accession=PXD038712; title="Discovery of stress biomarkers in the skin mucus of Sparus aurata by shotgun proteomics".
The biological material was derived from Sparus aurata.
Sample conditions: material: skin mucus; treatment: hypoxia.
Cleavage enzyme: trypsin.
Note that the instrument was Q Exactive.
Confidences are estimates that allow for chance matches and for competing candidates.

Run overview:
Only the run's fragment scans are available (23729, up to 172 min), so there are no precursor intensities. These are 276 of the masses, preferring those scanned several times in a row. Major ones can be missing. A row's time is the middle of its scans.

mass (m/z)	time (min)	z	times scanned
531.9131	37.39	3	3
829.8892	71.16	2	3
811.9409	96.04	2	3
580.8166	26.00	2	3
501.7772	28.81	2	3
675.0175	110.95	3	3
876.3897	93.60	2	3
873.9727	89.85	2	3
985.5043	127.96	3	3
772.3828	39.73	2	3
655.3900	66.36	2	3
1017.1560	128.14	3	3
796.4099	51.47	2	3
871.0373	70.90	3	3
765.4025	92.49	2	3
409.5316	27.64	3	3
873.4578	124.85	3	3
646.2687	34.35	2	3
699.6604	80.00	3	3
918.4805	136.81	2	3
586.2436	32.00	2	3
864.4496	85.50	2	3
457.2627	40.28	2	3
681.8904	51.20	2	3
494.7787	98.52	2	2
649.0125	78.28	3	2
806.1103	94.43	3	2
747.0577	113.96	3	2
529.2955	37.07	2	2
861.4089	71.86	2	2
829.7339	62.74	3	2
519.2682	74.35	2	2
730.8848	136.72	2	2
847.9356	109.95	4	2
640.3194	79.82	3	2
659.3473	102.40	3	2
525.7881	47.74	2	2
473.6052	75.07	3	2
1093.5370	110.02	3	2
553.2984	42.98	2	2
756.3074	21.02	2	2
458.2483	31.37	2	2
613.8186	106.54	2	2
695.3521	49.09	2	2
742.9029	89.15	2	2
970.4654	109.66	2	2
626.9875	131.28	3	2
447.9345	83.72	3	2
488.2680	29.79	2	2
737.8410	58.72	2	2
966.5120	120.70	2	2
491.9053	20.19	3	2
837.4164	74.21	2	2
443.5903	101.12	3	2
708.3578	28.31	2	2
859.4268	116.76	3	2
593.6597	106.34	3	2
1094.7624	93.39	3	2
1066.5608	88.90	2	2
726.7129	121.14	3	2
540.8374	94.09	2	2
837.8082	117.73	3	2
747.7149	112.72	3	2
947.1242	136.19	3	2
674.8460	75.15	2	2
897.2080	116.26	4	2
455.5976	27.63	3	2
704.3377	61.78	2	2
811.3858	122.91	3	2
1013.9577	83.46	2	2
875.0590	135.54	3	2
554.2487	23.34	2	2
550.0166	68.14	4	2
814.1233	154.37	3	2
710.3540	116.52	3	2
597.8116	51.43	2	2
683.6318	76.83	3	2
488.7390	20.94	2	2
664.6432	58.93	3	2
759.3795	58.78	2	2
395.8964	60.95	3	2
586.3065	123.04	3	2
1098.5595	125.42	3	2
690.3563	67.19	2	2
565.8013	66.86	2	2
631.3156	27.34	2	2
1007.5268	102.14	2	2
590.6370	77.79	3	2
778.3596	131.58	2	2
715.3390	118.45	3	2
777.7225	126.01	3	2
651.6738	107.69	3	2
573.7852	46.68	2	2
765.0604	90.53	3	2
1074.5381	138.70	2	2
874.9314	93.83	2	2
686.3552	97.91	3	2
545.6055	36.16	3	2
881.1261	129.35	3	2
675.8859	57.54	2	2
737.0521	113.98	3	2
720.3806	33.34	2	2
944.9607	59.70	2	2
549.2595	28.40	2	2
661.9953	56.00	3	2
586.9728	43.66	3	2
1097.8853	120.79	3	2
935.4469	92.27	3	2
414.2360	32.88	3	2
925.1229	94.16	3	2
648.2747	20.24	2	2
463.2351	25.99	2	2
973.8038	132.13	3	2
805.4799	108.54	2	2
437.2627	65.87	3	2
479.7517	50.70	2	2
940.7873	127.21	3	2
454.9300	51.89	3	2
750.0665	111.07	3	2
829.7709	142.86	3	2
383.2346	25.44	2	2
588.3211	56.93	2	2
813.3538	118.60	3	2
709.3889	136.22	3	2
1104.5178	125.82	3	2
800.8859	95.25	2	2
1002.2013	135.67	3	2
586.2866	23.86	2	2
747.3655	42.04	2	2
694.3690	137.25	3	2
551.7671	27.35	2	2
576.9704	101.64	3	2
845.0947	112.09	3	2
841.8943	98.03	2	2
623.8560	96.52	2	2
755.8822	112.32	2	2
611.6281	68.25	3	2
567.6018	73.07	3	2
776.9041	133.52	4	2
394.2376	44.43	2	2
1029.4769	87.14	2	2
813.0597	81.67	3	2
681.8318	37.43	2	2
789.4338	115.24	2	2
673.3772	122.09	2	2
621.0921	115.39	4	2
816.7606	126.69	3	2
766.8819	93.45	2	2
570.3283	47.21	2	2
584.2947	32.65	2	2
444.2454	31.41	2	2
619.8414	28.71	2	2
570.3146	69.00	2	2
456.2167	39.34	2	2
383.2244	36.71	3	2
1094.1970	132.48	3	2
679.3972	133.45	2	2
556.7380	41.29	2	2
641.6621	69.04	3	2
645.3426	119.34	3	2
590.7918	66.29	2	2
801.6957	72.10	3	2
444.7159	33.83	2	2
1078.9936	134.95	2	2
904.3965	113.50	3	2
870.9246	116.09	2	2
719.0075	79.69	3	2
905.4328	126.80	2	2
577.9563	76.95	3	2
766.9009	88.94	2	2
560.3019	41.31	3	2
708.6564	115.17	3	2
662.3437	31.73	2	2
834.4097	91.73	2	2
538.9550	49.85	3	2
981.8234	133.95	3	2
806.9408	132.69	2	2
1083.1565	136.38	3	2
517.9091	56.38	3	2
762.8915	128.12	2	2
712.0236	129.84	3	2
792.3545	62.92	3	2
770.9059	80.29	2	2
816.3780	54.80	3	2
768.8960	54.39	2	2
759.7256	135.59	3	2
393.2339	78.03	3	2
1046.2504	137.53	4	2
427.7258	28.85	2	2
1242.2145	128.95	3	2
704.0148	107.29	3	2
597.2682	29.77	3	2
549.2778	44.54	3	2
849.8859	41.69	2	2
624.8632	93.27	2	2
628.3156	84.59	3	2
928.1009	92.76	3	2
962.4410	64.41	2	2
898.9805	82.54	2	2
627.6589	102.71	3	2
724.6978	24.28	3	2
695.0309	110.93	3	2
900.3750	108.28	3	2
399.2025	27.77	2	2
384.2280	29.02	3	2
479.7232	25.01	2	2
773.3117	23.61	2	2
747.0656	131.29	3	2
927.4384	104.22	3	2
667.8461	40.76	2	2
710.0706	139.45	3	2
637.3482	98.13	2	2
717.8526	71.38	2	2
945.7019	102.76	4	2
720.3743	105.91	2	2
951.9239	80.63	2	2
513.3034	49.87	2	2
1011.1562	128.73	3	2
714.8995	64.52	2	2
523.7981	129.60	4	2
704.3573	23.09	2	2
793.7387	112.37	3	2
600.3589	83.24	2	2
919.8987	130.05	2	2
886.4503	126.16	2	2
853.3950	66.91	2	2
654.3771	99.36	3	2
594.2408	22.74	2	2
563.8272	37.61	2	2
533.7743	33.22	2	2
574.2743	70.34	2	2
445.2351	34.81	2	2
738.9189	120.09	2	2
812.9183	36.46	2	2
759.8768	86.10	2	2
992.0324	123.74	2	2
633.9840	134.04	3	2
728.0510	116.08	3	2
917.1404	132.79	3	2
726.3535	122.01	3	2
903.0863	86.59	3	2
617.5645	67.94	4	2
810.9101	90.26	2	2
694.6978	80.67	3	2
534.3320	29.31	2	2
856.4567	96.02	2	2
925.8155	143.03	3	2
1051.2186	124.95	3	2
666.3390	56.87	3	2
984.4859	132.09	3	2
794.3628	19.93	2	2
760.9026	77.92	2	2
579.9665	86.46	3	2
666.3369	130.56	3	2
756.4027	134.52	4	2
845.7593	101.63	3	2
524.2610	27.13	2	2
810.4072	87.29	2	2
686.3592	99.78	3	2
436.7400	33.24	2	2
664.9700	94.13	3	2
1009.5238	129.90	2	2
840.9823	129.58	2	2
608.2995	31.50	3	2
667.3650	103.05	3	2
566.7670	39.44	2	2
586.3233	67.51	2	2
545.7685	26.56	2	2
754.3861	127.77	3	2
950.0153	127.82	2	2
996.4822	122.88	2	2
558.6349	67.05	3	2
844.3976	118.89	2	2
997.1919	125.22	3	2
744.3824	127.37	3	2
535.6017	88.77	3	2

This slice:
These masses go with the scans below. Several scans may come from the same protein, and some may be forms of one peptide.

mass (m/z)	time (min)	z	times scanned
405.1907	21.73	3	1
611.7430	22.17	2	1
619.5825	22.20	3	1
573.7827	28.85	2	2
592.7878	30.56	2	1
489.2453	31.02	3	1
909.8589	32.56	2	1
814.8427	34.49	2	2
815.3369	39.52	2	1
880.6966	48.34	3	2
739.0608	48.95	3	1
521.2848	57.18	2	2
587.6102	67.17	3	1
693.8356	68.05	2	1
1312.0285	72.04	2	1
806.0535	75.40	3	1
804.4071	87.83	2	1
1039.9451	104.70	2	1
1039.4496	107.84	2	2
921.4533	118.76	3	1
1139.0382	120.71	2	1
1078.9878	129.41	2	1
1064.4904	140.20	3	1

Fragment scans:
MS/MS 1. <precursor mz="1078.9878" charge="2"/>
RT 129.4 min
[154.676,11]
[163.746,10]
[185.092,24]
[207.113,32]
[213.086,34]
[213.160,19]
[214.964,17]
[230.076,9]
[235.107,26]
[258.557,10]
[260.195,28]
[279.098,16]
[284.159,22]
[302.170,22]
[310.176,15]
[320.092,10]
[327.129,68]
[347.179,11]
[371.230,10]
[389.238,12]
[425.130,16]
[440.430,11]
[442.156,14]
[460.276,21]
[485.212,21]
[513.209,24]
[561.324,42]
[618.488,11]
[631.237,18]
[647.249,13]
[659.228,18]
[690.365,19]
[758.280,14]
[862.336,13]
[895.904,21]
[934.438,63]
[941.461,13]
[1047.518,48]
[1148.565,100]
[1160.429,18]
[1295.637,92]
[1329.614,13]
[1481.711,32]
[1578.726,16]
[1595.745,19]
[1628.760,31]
Fragment ions: {"260.195": "y2 +IK", "389.238": "y3 +E", "460.276": "y4 +A", "561.324": "y5 +T", "690.365": "y6 +E", "934.438": "y8 +DE", "1047.518": "y9 +I", "1148.565": "y10 +T", "1295.637": "y11 +F", "1481.711": "y12 +W", "1595.745": "y13 +N", "235.107": "b2 +AY", "862.336": "b7", "371.230": "y3-H2O", "1578.726": "y13-NH3", "895.904": "y15-NH3^2+", "659.228": "b6-NH3", "207.113": "a2", "185.092": "int DP-CO", "213.086": "int DP", "230.076": "int DN", "279.098": "int YD", "327.129": "int PDN", "442.156": "int DPDN", "513.209": "int PDNW"}
Sequences that fit:
- AYDPDNWFTIDEETAEIK, 0.99

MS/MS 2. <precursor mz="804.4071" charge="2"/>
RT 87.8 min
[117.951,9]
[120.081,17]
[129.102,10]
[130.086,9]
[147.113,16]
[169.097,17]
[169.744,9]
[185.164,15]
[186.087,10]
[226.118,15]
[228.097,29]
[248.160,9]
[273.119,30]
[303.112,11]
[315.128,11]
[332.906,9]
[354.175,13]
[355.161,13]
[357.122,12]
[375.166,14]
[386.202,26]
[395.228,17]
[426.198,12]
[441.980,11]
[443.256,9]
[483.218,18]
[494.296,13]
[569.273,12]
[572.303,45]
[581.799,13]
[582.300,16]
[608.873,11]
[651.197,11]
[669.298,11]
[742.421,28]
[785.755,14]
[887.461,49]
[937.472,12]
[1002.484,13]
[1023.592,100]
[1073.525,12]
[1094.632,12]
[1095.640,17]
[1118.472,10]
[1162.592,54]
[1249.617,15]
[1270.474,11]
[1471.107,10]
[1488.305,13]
Fragment ions: {"147.113": "y1 +K", "248.160": "y2 +T", "395.228": "y3 +F", "494.296": "y4 +V", "937.472": "y7 +QEW", "1162.592": "y9 +PQ", "581.799": "y9^2+", "1249.617": "y10 +S", "129.102": "y1-H2O", "130.086": "y1-NH3", "228.097": "b3-H2O", "354.175": "int PQQ", "483.218": "int PQQE", "669.298": "int PQQEW", "120.081": "immonium F", "582.300": "y9^2+ 13C"}
Sequences that fit:
- GTSLSPQQEWVFTK, 0.99

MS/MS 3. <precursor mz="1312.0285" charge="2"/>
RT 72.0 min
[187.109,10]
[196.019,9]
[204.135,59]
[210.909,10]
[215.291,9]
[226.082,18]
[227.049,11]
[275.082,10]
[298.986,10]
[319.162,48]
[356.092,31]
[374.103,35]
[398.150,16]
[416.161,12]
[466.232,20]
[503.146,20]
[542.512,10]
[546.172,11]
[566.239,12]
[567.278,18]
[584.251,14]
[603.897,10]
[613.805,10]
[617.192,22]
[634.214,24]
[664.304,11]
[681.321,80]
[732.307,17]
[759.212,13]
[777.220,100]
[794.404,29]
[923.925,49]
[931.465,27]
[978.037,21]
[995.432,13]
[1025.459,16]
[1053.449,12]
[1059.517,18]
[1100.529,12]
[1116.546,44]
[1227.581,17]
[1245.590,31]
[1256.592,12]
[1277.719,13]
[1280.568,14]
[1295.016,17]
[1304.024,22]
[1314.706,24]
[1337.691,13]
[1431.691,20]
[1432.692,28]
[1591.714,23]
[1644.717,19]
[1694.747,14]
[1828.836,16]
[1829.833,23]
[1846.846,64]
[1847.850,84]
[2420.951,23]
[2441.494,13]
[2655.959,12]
Fragment ions: {"204.135": "y2 +GK", "319.162": "y3 +D", "466.232": "y4 +F", "567.278": "y5 +T", "681.321": "y6 +N", "794.404": "y7 +I", "931.465": "y8 +H", "1059.517": "y10 +GA", "1116.546": "y11 +G", "1245.590": "y12 +E", "1431.691": "y14 +SV", "1591.714": "y15 +C[+57.0215]", "1846.846": "y18 +PGT", "923.925": "y18^2+", "374.103": "b3 +C[+39.9949]TE", "503.146": "b4 +E", "617.192": "b5 +N", "777.220": "b6 +C[+57.0215]", "187.109": "y2-NH3", "1227.581": "y12-H2O", "1828.836": "y18-H2O", "1829.833": "y18-NH3", "995.432": "y19-NH3^2+", "227.049": "b2-H2O", "356.092": "b3-H2O", "759.212": "b6-H2O", "275.082": "int NC[+57.0215]", "416.161": "int C[+57.0215]PGT", "1432.692": "y14 13C", "1847.850": "y18 13C"}
Sequences that fit:
- C[+39.9949]TEENC[+57.0215]PGTC[+57.0215]SVEGGAHINTFDGK, 0.75
- none of these, 0.25

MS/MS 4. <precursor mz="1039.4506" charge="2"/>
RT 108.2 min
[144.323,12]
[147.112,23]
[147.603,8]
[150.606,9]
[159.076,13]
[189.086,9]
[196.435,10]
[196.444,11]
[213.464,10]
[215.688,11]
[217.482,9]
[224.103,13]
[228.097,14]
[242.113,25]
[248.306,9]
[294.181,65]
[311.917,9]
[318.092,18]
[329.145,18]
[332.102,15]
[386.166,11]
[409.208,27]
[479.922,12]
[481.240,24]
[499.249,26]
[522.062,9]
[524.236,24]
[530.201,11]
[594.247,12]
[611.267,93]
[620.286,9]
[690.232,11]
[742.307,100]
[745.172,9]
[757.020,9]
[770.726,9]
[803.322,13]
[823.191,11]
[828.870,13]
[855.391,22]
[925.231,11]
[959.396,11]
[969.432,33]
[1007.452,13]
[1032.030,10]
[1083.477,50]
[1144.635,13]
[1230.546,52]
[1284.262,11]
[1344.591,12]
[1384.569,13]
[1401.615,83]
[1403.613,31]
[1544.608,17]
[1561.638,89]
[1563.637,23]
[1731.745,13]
Fragment ions: {"147.112": "y1 +K", "294.181": "y2 +F", "409.208": "y3 +D", "524.236": "y4 +D", "611.267": "y5 +S", "742.307": "y6 +M", "855.391": "y7 +I", "969.432": "y8 +N", "1083.477": "y9 +N", "1230.546": "y10 +F", "1344.591": "y11 +N", "1401.615": "y12 +G", "1561.638": "y13 +C[+57.0215]", "1731.745": "y15 +GL", "159.076": "b2 +GT", "1544.608": "y13-NH3", "242.113": "b3-H2O", "329.145": "b4-H2O", "386.166": "b5-H2O", "499.249": "b6-H2O", "189.086": "int TS", "318.092": "int SDD", "332.102": "int C[+57.0215]GN"}
Sequences that fit:
- GTTSGLC[+57.0215]GNFNNIMSDDFK, 0.99

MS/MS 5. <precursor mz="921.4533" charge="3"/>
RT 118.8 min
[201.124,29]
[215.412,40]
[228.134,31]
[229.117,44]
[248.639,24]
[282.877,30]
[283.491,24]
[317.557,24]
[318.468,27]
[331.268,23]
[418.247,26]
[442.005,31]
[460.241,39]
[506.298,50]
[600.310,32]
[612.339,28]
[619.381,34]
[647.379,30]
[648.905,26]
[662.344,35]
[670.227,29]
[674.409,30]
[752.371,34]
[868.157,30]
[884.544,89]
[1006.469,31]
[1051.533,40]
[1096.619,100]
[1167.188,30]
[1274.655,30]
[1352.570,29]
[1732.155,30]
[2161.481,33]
Fragment ions: {"674.409": "y6", "884.544": "y8 +PL", "1096.619": "y10 +PD", "201.124": "b2 +LS", "600.310": "b5 +RDQ", "1006.469": "b8 +MFQ"}
Sequences that fit:
- LSRDQMFQVQGC[+57.0215]SEPDPLLATLEK, 0.90

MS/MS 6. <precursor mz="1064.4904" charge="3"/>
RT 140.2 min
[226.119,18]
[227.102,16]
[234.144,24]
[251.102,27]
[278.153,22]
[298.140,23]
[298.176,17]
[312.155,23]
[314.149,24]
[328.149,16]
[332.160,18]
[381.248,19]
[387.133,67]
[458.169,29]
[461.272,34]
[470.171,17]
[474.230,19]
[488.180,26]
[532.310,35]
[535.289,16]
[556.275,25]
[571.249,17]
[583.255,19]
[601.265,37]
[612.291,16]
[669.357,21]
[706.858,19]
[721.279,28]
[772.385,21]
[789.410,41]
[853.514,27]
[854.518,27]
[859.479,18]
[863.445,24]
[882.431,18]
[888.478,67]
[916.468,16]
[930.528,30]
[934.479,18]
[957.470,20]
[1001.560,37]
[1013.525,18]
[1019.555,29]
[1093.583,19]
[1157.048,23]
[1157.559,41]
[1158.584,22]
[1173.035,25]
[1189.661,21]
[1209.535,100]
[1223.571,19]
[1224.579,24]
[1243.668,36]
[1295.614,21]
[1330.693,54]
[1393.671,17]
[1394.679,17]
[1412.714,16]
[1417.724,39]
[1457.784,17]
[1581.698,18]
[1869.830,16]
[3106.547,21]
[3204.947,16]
Fragment ions: {"278.153": "y2 +MK", "957.470": "y8", "1223.571": "y10 +HE", "612.291": "y10^2+", "1393.671": "y12 +GI", "387.133": "b3 +C[+57.0215]PE", "488.180": "b4 +T", "470.171": "b4-H2O", "1209.535": "b22-H2O^2+", "1224.579": "y10 13C", "1394.679": "y12 13C"}
Sequences that fit:
- C[+57.0215]PETVFQPSFIGM[+15.9949]ESAGIHETTYNSIMK as its M+1 isotope, 0.55
- none of these, 0.45

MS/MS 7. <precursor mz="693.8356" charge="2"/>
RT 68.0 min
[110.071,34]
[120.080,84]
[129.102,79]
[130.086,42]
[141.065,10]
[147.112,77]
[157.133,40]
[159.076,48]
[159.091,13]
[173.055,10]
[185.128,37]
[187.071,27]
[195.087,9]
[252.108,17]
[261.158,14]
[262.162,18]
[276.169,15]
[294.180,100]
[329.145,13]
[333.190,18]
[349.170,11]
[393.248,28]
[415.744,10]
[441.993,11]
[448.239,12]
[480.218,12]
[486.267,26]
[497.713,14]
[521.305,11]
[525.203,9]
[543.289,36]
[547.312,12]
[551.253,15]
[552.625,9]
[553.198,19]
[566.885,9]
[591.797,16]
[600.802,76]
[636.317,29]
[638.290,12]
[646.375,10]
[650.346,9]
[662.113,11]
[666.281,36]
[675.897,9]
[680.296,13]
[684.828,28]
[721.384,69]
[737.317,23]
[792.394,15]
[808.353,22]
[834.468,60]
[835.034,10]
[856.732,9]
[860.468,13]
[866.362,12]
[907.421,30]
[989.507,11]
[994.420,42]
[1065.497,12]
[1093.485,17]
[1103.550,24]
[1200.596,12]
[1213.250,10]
Fragment ions: {"147.112": "y1 +K", "294.180": "y2 +F", "393.248": "y3 +V", "521.305": "y4 +Q", "650.346": "y5 +E", "721.384": "y6 +A", "834.468": "y7 +L", "486.267": "y8^2+ +H", "543.289": "y10^2+ +GG", "1200.596": "y11 +N[+0.9840]", "600.802": "y11^2+", "636.317": "y12^2+ +A", "187.071": "b2 +DA", "553.198": "b6", "666.281": "b7 +L", "737.317": "b8 +A", "866.362": "b9 +E", "994.420": "b10 +Q", "497.713": "b10^2+", "1093.485": "b11 +V", "129.102": "y1-H2O", "130.086": "y1-NH3", "276.169": "y2-H2O", "591.797": "y11-H2O^2+", "159.076": "a2", "525.203": "a6", "638.290": "a7", "1065.497": "a11", "684.828": "precursor-H2O^2+", "157.133": "int LA-CO", "173.055": "int N[+0.9840]G", "185.128": "int LA", "195.087": "int GH", "252.108": "int GGH", "329.145": "int AEQ", "110.071": "immonium H", "120.080": "immonium F"}
Sequences that fit:
- DAN[+0.9840]GGHLAEQVFK, 0.99

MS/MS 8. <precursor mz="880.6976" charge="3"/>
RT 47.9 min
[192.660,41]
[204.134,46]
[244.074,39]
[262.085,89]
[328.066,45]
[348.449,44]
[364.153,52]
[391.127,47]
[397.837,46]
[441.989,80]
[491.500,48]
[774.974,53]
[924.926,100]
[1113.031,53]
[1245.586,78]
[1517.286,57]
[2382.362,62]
Fragment ions: {"204.134": "y2 +GK", "1245.586": "y12", "262.085": "b2 +C[+57.0215]T", "391.127": "b3 +E", "244.074": "b2-H2O", "364.153": "int TFD"}
Sequences that fit:
- C[+57.0215]TEENC[+57.0215]PGTC[+57.0215]SVEGGAHINTFDGK, 0.60
- none of these, 0.40

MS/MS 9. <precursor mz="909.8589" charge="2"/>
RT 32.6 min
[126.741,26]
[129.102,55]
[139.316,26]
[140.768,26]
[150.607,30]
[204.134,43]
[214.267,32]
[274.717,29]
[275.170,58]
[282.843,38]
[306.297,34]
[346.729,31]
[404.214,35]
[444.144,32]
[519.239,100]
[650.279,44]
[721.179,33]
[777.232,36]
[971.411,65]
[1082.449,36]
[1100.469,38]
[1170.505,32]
Fragment ions: {"204.134": "y2 +GK", "275.170": "y3 +A", "404.214": "y4 +E", "519.239": "y5 +N[+0.9840]", "650.279": "y6 +M", "971.411": "y9 +GTY", "1170.505": "y11 +AQ", "129.102": "y1-H2O", "1082.449": "y10-NH3"}
Sequences that fit:
- VDGC[+57.0215]GC[+57.0215]AQGTYMN[+0.9840]EAGK, 0.90

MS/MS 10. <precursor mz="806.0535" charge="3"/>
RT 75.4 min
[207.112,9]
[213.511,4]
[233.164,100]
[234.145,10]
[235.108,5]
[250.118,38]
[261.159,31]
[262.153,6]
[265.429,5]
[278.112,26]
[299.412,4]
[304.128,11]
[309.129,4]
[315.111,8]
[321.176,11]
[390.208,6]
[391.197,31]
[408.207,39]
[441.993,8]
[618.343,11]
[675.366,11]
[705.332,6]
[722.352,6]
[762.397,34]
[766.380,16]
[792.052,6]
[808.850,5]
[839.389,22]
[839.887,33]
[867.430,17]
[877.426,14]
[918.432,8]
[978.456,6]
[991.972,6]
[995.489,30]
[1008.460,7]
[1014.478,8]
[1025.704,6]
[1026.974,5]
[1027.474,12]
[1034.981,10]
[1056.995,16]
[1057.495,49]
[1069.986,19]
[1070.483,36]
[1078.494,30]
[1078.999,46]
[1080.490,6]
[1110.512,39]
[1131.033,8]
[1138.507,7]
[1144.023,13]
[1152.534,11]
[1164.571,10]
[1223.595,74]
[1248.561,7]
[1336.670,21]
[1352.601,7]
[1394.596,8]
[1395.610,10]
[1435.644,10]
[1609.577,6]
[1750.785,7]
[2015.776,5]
Fragment ions: {"234.145": "y2 +SK", "321.176": "y3 +S", "408.207": "y4 +S", "618.343": "y6 +PI", "675.366": "y7 +G", "762.397": "y8 +S", "877.426": "y9 +D", "1008.460": "y10 +M", "839.389": "y16^2+", "1034.981": "y19^2+ +SFR[+0.9840]", "1078.494": "y20^2+ +S", "261.159": "b2 +IF", "1069.986": "y20-NH3^2+", "722.352": "b6-NH3", "233.164": "a2", "839.887": "y16^2+ 13C", "1070.483": "y20-NH3^2+ 13C", "1078.999": "y20^2+ 13C"}
Sequences that fit:
- IFSSFR[+0.9840]SRPAEEMDSGPISSSK, 0.90

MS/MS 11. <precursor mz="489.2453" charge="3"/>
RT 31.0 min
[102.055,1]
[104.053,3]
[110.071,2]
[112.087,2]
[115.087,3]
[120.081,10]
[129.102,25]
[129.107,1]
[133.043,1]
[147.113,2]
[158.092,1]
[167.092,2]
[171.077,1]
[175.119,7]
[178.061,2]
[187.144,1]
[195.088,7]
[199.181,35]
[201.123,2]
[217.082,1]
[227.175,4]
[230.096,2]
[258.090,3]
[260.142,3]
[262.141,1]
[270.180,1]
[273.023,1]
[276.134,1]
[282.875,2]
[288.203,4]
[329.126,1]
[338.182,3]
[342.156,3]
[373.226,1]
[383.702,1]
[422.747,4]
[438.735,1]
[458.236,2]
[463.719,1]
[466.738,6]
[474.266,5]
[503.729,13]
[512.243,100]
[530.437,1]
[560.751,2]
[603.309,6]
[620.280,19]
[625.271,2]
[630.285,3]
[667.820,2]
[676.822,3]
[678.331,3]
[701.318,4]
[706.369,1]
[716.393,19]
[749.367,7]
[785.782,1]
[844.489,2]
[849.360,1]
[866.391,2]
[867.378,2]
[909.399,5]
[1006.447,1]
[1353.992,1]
Fragment ions: {"175.119": "y1 +R", "338.182": "y2 +Y", "383.702": "y6^2+", "463.719": "y7^2+ +C[+57.0215]", "512.243": "y8^2+ +P", "620.280": "y10^2+ +TD", "676.822": "y11^2+ +I", "227.175": "b2 +LI", "158.092": "y1-NH3", "678.331": "y5-NH3", "749.367": "y6-NH3", "909.399": "y7-NH3", "1006.447": "y8-NH3", "503.729": "y8-NH3^2+", "560.751": "y9-H2O^2+", "667.820": "y11-H2O^2+", "199.181": "a2", "217.082": "int TD", "230.096": "int PC[+57.0215]-CO", "258.090": "int PC[+57.0215]", "329.126": "int PC[+57.0215]A", "112.087": "immonium R-NH3", "133.043": "immonium C(cam)"}
Sequences that fit:
- LITDPC[+57.0215]ASNRYR, 0.99

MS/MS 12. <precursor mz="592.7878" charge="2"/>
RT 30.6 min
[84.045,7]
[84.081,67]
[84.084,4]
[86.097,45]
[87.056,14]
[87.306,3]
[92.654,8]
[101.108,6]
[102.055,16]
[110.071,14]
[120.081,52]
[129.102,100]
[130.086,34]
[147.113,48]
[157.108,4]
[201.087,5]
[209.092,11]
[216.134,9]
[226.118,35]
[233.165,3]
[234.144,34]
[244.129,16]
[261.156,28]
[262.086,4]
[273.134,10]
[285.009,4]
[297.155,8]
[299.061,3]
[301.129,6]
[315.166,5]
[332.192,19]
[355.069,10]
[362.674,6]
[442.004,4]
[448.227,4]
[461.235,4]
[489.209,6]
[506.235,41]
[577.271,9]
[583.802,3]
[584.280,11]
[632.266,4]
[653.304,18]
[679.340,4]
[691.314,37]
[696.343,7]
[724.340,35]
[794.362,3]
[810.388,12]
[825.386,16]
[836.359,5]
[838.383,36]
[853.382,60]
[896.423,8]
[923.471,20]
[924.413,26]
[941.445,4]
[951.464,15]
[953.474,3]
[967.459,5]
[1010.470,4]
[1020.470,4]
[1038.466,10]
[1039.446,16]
Fragment ions: {"147.113": "y1 +K", "261.156": "y2 +N", "332.192": "y3 +A", "461.235": "y4 +E", "679.340": "y6 +FA", "794.362": "y7 +D", "506.235": "b4", "653.304": "b5 +F", "724.340": "b6 +A", "362.674": "b6^2+", "853.382": "b7 +E", "924.413": "b8 +A", "1038.466": "b9 +N", "129.102": "y1-H2O", "130.086": "y1-NH3", "244.129": "y2-NH3", "315.166": "y3-NH3", "489.209": "b4-NH3", "836.359": "b7-NH3", "696.343": "a6", "825.386": "a7", "896.423": "a8", "1010.470": "a9", "584.280": "precursor-NH3^2+", "201.087": "int AE", "84.045": "immonium E-H2O", "84.081": "immonium K-NH3", "87.056": "immonium N", "101.108": "immonium K", "102.055": "immonium E", "120.081": "immonium F"}
Sequences that fit:
- RFSDFAEANK, 0.99
Probable co-eluting peptide: RQYENFISK (2+), giving y2 234.144, b3 448.227, b4 577.271, b5 691.314, b6 838.383, b7 951.464

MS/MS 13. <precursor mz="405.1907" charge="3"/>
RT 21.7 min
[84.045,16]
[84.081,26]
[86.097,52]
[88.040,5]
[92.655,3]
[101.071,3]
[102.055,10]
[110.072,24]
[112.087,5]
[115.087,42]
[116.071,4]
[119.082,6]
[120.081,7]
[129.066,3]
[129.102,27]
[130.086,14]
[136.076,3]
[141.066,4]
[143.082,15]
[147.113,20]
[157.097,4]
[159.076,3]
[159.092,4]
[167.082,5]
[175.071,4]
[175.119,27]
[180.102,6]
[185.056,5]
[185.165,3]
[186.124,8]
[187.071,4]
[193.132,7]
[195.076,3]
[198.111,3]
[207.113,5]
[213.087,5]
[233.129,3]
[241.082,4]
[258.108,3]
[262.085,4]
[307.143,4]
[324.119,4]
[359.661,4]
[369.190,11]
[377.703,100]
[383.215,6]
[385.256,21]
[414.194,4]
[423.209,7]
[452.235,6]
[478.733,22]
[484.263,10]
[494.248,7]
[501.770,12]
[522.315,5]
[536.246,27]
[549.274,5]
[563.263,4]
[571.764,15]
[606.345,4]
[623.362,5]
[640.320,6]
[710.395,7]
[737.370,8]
Fragment ions: {"175.119": "y1 +R", "377.703": "y5^2+", "478.733": "y7^2+ +SD", "536.246": "y8^2+ +D", "571.764": "y9^2+ +A", "143.082": "b2 +AA", "258.108": "b3 +D", "640.320": "y4-NH3", "737.370": "y5-NH3", "369.190": "y5-NH3^2+", "115.087": "a2", "159.076": "int AD-CO", "187.071": "int AD", "213.087": "int DP", "88.040": "immonium D", "112.087": "immonium R-NH3", "136.076": "immonium Y"}
Sequences that fit:
- AADSDPYRYR, 0.99

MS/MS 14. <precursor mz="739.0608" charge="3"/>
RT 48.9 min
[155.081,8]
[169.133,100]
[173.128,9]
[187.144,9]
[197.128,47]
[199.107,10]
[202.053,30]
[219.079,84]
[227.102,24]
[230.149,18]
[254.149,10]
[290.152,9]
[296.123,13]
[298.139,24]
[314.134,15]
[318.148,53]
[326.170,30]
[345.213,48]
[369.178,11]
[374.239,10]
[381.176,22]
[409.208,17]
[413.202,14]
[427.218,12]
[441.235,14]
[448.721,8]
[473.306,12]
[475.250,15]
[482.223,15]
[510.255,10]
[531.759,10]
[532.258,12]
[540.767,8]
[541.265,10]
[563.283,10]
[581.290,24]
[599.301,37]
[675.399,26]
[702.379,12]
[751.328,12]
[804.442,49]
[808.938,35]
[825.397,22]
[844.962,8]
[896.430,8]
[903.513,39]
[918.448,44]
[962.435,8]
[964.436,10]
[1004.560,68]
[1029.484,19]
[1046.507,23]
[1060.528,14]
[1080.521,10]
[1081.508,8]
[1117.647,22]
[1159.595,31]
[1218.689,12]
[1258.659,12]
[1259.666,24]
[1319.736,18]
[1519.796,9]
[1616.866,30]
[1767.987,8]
Fragment ions: {"345.213": "y3 +PTK", "473.306": "y4 +K", "675.399": "y6 +TT", "804.442": "y7 +E", "903.513": "y8 +V", "1004.560": "y9 +T", "1117.647": "y10 +L", "1218.689": "y11 +T", "1319.736": "y12 +T", "1616.866": "y15 +PEA", "808.938": "y15^2+", "197.128": "b2 +PV", "326.170": "b3 +E", "427.218": "b4 +T", "599.301": "b6 +TA", "825.397": "b8 +PE", "896.430": "b9 +A", "230.149": "y2-H2O", "409.208": "b4-H2O", "510.255": "b5-H2O", "581.290": "b6-H2O", "1080.521": "b11-H2O", "169.133": "a2", "199.107": "int PT", "227.102": "int PE", "298.139": "int APE", "369.178": "int APEA"}
Sequences that fit:
- PVETTAPEATTLTVETTKPTK, 0.99

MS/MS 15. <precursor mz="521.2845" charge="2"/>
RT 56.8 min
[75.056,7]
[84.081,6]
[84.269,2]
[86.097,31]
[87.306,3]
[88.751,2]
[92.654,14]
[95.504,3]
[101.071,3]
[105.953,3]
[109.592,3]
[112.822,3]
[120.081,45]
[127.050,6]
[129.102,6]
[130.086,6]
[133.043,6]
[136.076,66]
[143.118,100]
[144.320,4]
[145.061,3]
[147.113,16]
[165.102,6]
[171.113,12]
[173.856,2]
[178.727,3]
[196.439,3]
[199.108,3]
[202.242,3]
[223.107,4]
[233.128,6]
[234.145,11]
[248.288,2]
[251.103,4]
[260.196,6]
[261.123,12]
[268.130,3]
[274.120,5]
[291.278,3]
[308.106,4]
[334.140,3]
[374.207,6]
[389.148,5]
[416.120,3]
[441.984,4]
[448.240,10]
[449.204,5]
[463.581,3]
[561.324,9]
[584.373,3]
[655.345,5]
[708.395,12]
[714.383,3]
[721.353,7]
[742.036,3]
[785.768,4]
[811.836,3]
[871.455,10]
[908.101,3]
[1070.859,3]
Fragment ions: none made
Sequences that fit: no reliable match

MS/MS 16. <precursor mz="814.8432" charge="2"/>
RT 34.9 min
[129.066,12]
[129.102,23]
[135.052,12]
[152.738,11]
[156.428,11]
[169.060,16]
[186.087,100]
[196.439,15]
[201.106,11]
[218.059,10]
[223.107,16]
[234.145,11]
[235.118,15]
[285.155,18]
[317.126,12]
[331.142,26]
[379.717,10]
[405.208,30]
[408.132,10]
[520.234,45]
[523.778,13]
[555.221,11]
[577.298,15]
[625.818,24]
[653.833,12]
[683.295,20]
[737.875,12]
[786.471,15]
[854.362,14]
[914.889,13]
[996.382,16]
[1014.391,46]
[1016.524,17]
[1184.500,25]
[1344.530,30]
Fragment ions: {"234.145": "y2 +SK", "405.208": "y4 +GN", "520.234": "y5 +D", "683.295": "y6 +Y", "854.362": "y8 +GN", "1014.391": "y9 +C[+57.0215]", "1184.500": "y11 +GL", "1344.530": "y12 +C[+57.0215]", "186.087": "b2 +GQ", "285.155": "b3 +V", "129.102": "y1-H2O", "996.382": "y9-H2O", "169.060": "b2-NH3", "218.059": "int C[+57.0215]G", "317.126": "int VC[+57.0215]G", "331.142": "int C[+57.0215]GL"}
Sequences that fit:
- GQVC[+57.0215]GLC[+57.0215]GNYDGNSK, 0.99

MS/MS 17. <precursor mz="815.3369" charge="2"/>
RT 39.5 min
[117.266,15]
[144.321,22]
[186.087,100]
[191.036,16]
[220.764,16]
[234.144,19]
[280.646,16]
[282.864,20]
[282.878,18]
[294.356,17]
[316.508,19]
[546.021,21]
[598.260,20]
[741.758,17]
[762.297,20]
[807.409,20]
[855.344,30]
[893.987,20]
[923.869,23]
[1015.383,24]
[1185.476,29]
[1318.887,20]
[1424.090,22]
Against scan 16, the neutral mass is about 0.99 Da heavier. The peaks in common include that scan's b2 and y2. Moved by the same mass: scan 16's y8 to 855.344, y9 to 1015.383, y11 to 1185.476.
Fragment ions: {"234.144": "y2 +SK", "855.344": "y8", "1015.383": "y9 +C[+57.0215]", "1185.476": "y11 +GL", "186.087": "b2 +GQ", "598.260": "b6-NH3"}
Sequences that fit:
- GQVC[+57.0215]GLC[+57.0215]GNYDGN[+0.9840]SK, 0.70
- GQVC[+57.0215]GLC[+57.0215]GN[+0.9840]YDGNSK, 0.15
The doubt is over which residue is modified.

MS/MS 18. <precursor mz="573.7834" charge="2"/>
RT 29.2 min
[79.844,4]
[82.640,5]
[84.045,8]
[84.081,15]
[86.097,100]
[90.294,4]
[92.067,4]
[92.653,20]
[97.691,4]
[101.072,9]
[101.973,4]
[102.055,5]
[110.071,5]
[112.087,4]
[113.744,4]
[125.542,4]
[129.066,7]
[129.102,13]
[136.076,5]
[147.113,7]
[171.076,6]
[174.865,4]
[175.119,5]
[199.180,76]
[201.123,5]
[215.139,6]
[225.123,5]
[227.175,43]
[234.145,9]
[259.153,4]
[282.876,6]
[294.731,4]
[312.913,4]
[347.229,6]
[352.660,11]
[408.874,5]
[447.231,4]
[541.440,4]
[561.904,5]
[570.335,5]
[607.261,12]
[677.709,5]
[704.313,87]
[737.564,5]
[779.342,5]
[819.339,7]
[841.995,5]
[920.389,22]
Against scan 11, the neutral mass is about 319.16 Da lighter. Recurring here: scan 11's b2 and y1. Moved by the same mass, divided by the ion's charge: that scan's y8^2+ to 352.660 (y6^2+ here).
Fragment ions: {"175.119": "y1 +R", "447.231": "y4 +ASN", "607.261": "y5 +C[+57.0215]", "704.313": "y6 +P", "352.660": "y6^2+", "819.339": "y7 +D", "920.389": "y8 +T", "227.175": "b2 +LI", "199.180": "a2", "215.139": "int IT", "86.097": "immonium L/I", "112.087": "immonium R-NH3"}
Sequences that fit:
- LITDPC[+57.0215]ASNR, 0.99

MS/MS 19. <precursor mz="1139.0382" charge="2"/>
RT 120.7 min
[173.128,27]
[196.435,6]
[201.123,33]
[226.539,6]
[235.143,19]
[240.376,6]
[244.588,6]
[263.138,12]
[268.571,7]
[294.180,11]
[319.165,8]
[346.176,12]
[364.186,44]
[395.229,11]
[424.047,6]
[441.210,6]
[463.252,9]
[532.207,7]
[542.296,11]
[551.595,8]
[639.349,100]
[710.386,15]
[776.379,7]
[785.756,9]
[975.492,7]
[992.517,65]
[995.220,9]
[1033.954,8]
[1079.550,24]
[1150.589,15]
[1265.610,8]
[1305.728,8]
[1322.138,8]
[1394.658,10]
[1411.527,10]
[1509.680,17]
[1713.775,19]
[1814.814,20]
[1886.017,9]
Fragment ions: {"294.180": "y2 +FK", "395.229": "y3 +T", "542.296": "y4 +F", "639.349": "y5 +P", "710.386": "y6 +A", "992.517": "y9 +PNA", "1079.550": "y10 +S", "1150.589": "y11 +A", "1265.610": "y12 +D", "1394.658": "y13 +E", "1509.680": "y14 +D", "1713.775": "y16 +GF", "1814.814": "y17 +T", "201.123": "b2 +TV", "364.186": "b3 +Y", "463.252": "b4 +V", "975.492": "y9-NH3", "346.176": "b3-H2O", "173.128": "a2", "235.143": "int VY-CO", "263.138": "int VY"}
Sequences that fit:
- TVYVTGFDEDASPNAAPFTFK, 0.99

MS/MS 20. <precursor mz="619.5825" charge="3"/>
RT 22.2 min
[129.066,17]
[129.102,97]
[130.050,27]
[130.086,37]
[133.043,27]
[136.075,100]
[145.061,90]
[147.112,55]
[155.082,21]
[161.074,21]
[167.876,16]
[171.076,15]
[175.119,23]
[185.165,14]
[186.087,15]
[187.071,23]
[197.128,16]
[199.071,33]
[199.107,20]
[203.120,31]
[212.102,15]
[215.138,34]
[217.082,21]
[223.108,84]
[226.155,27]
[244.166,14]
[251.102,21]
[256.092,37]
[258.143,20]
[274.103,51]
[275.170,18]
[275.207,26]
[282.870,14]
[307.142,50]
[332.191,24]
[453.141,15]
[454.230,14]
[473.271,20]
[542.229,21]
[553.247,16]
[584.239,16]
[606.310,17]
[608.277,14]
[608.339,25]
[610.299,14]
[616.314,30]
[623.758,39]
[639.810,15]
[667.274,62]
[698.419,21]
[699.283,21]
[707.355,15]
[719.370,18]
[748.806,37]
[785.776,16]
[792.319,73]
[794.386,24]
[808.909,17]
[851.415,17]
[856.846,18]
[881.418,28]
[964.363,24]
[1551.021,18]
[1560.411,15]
Fragment ions: {"147.112": "y1 +K", "307.142": "y2 +C[+57.0215]", "542.229": "y8^2+", "623.758": "y9^2+ +Y", "667.274": "y10^2+ +S", "748.806": "y11^2+ +Y", "792.319": "y12^2+ +S", "856.846": "y13^2+ +E", "145.061": "b2 +SG", "274.103": "b3 +E", "129.102": "y1-H2O", "130.086": "y1-NH3", "256.092": "b3-H2O", "133.043": "immonium C(cam)", "136.075": "immonium Y"}
Sequences that fit:
- SGESYSYNC[+57.0215]RSC[+57.0215]VC[+57.0215]K, 0.99

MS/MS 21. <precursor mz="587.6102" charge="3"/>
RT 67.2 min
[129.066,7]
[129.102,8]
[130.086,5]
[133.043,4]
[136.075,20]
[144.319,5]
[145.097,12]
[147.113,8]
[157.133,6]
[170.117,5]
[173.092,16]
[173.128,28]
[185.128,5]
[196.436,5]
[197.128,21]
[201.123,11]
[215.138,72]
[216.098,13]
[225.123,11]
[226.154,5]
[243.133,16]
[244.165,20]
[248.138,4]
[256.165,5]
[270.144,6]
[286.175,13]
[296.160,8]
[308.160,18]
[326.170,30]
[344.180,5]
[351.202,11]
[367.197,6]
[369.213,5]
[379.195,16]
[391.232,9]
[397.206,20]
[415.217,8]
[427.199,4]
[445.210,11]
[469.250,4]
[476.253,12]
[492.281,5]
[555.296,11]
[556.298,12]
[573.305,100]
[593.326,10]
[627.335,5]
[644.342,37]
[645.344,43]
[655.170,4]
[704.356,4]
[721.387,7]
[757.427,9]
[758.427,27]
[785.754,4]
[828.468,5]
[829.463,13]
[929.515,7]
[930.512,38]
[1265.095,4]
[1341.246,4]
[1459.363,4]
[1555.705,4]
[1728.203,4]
Fragment ions: {"147.113": "y1 +K", "244.165": "y2 +P", "391.232": "y3 +F", "492.281": "y4 +T", "593.326": "y5 +T", "721.387": "y6 +Q", "201.123": "b2 +SL", "129.102": "y1-H2O", "130.086": "y1-NH3", "226.154": "y2-H2O", "704.356": "y6-NH3", "270.144": "b3-H2O", "173.128": "a2", "133.043": "immonium C(cam)", "136.075": "immonium Y"}
Sequences that fit:
- SLSQVDYSC[+57.0215]QTTFPK, 0.99
Probable co-eluting peptide: EITALAPPTMK (2+), giving b2 243.133, b3 344.180, b4 415.217, y4 476.253, y5 573.305, y6 644.342, y7 757.427, y8 828.468, y9 929.515

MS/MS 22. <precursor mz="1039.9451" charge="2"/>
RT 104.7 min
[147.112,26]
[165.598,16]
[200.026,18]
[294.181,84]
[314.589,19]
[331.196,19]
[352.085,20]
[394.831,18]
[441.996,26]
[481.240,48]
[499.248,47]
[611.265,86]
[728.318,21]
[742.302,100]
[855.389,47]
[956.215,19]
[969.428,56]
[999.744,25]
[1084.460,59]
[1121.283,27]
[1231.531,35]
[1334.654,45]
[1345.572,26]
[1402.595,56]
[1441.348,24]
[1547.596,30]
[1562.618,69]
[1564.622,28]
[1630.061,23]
Against scan 4, this peptide measures about 0.99 Da heavier. Shared peaks include that scan's y1, y2, y5, y6, y7 and y8. Moved by the same mass: that scan's y9 to 1084.460, y10 to 1231.531, y11 to 1345.572, y12 to 1402.595, y13 to 1562.618.
Fragment ions: {"147.112": "y1 +K", "294.181": "y2 +F", "611.265": "y5 +SDD", "742.302": "y6 +M", "855.389": "y7 +I", "969.428": "y8 +N", "1084.460": "y9 +N[+0.9840]", "1231.531": "y10 +F", "1345.572": "y11 +N", "1402.595": "y12 +G", "1562.618": "y13 +C[+57.0215]", "499.248": "b6-H2O"}
Sequences that fit:
- GTTSGLC[+57.0215]GNFN[+0.9840]NIMSDDFK, 0.85
- GTTSGLC[+57.0215]GNFNN[+0.9840]IMSDDFK, 0.10
The doubt is over which residue is modified.

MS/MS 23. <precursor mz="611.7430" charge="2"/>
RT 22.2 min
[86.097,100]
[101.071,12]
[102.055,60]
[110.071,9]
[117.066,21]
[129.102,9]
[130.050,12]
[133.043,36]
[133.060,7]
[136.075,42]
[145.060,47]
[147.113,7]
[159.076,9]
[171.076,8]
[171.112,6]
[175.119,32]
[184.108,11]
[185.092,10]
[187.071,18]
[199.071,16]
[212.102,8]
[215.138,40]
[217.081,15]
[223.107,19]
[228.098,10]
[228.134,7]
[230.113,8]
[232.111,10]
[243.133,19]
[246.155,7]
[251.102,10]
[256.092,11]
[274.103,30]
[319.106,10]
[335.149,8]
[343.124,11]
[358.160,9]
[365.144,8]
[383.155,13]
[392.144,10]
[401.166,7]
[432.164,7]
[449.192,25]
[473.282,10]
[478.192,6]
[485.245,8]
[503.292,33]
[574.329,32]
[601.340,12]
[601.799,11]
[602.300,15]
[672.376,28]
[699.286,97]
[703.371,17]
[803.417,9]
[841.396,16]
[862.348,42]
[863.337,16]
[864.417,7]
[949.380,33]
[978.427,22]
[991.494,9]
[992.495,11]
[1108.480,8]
Fragment ions: {"175.119": "y1 +R", "335.149": "y2 +C[+57.0215]", "449.192": "y3 +N", "699.286": "y5 +SY", "862.348": "y6 +Y", "949.380": "y7 +S", "145.060": "b2 +SG", "274.103": "b3 +E", "432.164": "y3-NH3", "256.092": "b3-H2O", "343.124": "b4-H2O", "117.066": "a2", "365.144": "int SYN", "102.055": "immonium E", "133.043": "immonium C(cam)", "136.075": "immonium Y"}
Sequences that fit:
- SGESYSYNC[+57.0215]R, 0.99

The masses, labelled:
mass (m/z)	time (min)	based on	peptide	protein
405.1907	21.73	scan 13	AADSDPYRYR	CASP3
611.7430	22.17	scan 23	SGESYSYNC[+57.0215]R	VWFD domain-containing protein (A0A671UB16)
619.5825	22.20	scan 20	SGESYSYNC[+57.0215]RSC[+57.0215]VC[+57.0215]K	VWFD domain-containing protein (A0A671UB16)
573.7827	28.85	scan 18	LITDPC[+57.0215]ASNR	VWFD domain-containing protein (A0A671UB16)
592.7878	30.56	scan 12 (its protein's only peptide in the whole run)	RFSDFAEANK	Uncharacterized LOC115572086 (A0A671X545) (rests on one peptide)
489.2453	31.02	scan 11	LITDPC[+57.0215]ASNRYR	VWFD domain-containing protein (A0A671UB16)
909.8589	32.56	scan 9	VDGC[+57.0215]GC[+57.0215]AQGTYMN[+0.9840]EAGK	VWFD domain-containing protein (A0A671UB16)
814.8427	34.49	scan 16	GQVC[+57.0215]GLC[+57.0215]GNYDGNSK	VWFD domain-containing protein (A0A671UB16)
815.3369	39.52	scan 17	GQVC[+57.0215]GLC[+57.0215]GNYDGN[+0.9840]SK (site uncertain)	VWFD domain-containing protein (A0A671UB16)
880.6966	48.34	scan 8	C[+57.0215]TEENC[+57.0215]PGTC[+57.0215]SVEGGAHINTFDGK (uncertain)	VWFD domain-containing protein (A0A671UB16), if the peptide is right
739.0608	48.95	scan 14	PVETTAPEATTLTVETTKPTK	VWFD domain-containing protein (A0A671UB16)
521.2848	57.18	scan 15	unassigned	-
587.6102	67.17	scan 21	SLSQVDYSC[+57.0215]QTTFPK	VWFD domain-containing protein (A0A671UB16)
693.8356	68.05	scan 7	DAN[+0.9840]GGHLAEQVFK	Profilin (A0A671WUP5)
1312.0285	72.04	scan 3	C[+39.9949]TEENC[+57.0215]PGTC[+57.0215]SVEGGAHINTFDGK (uncertain)	VWFD domain-containing protein (A0A671UB16), if the peptide is right
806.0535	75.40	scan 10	IFSSFR[+0.9840]SRPAEEMDSGPISSSK	CASP3
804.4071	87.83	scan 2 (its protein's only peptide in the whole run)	GTSLSPQQEWVFTK	galnt6 (rests on one peptide)
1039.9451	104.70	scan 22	GTTSGLC[+57.0215]GNFN[+0.9840]NIMSDDFK (site uncertain)	VWFD domain-containing protein (A0A671UB16)
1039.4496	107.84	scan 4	GTTSGLC[+57.0215]GNFNNIMSDDFK	VWFD domain-containing protein (A0A671UB16)
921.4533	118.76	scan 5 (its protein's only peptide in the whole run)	LSRDQMFQVQGC[+57.0215]SEPDPLLATLEK	PPP6R3 (rests on one peptide)
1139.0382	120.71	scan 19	TVYVTGFDEDASPNAAPFTFK	Uncharacterized LOC115591284 (A0A671UTC1)
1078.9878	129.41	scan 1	AYDPDNWFTIDEETAEIK	Uncharacterized LOC115591284 (A0A671UTC1)
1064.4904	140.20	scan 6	C[+57.0215]PETVFQPSFIGM[+15.9949]ESAGIHETTYNSIMK as its M+1 isotope (uncertain)	a variant or close relative of Actin, non-muscle 6.2 (A0A671UDE5), if the peptide is right

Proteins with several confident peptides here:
- Scans 1 and 19: 2 peptides of Uncharacterized LOC115591284 (LOC115591284, A0A671UTC1). These scans cover residues 550-567 and 631-651 of its 2029 residues.
- Scans 4, 9, 11, 14, 16, 17, 18, 20, 21, 22 and 23: 9 peptides of VWFD domain-containing protein (A0A671UB16). These scans cover residues 304-318, 447-465, 604-635, 905-919, 951-962 and 1260-1280 of its 1468 residues. Scans 3 and 8 may belong here too.
- Scans 10 and 13: 2 peptides of Caspase-3 (CASP3, A0A671VEE6). These scans cover residues 22-53 of its 290 residues.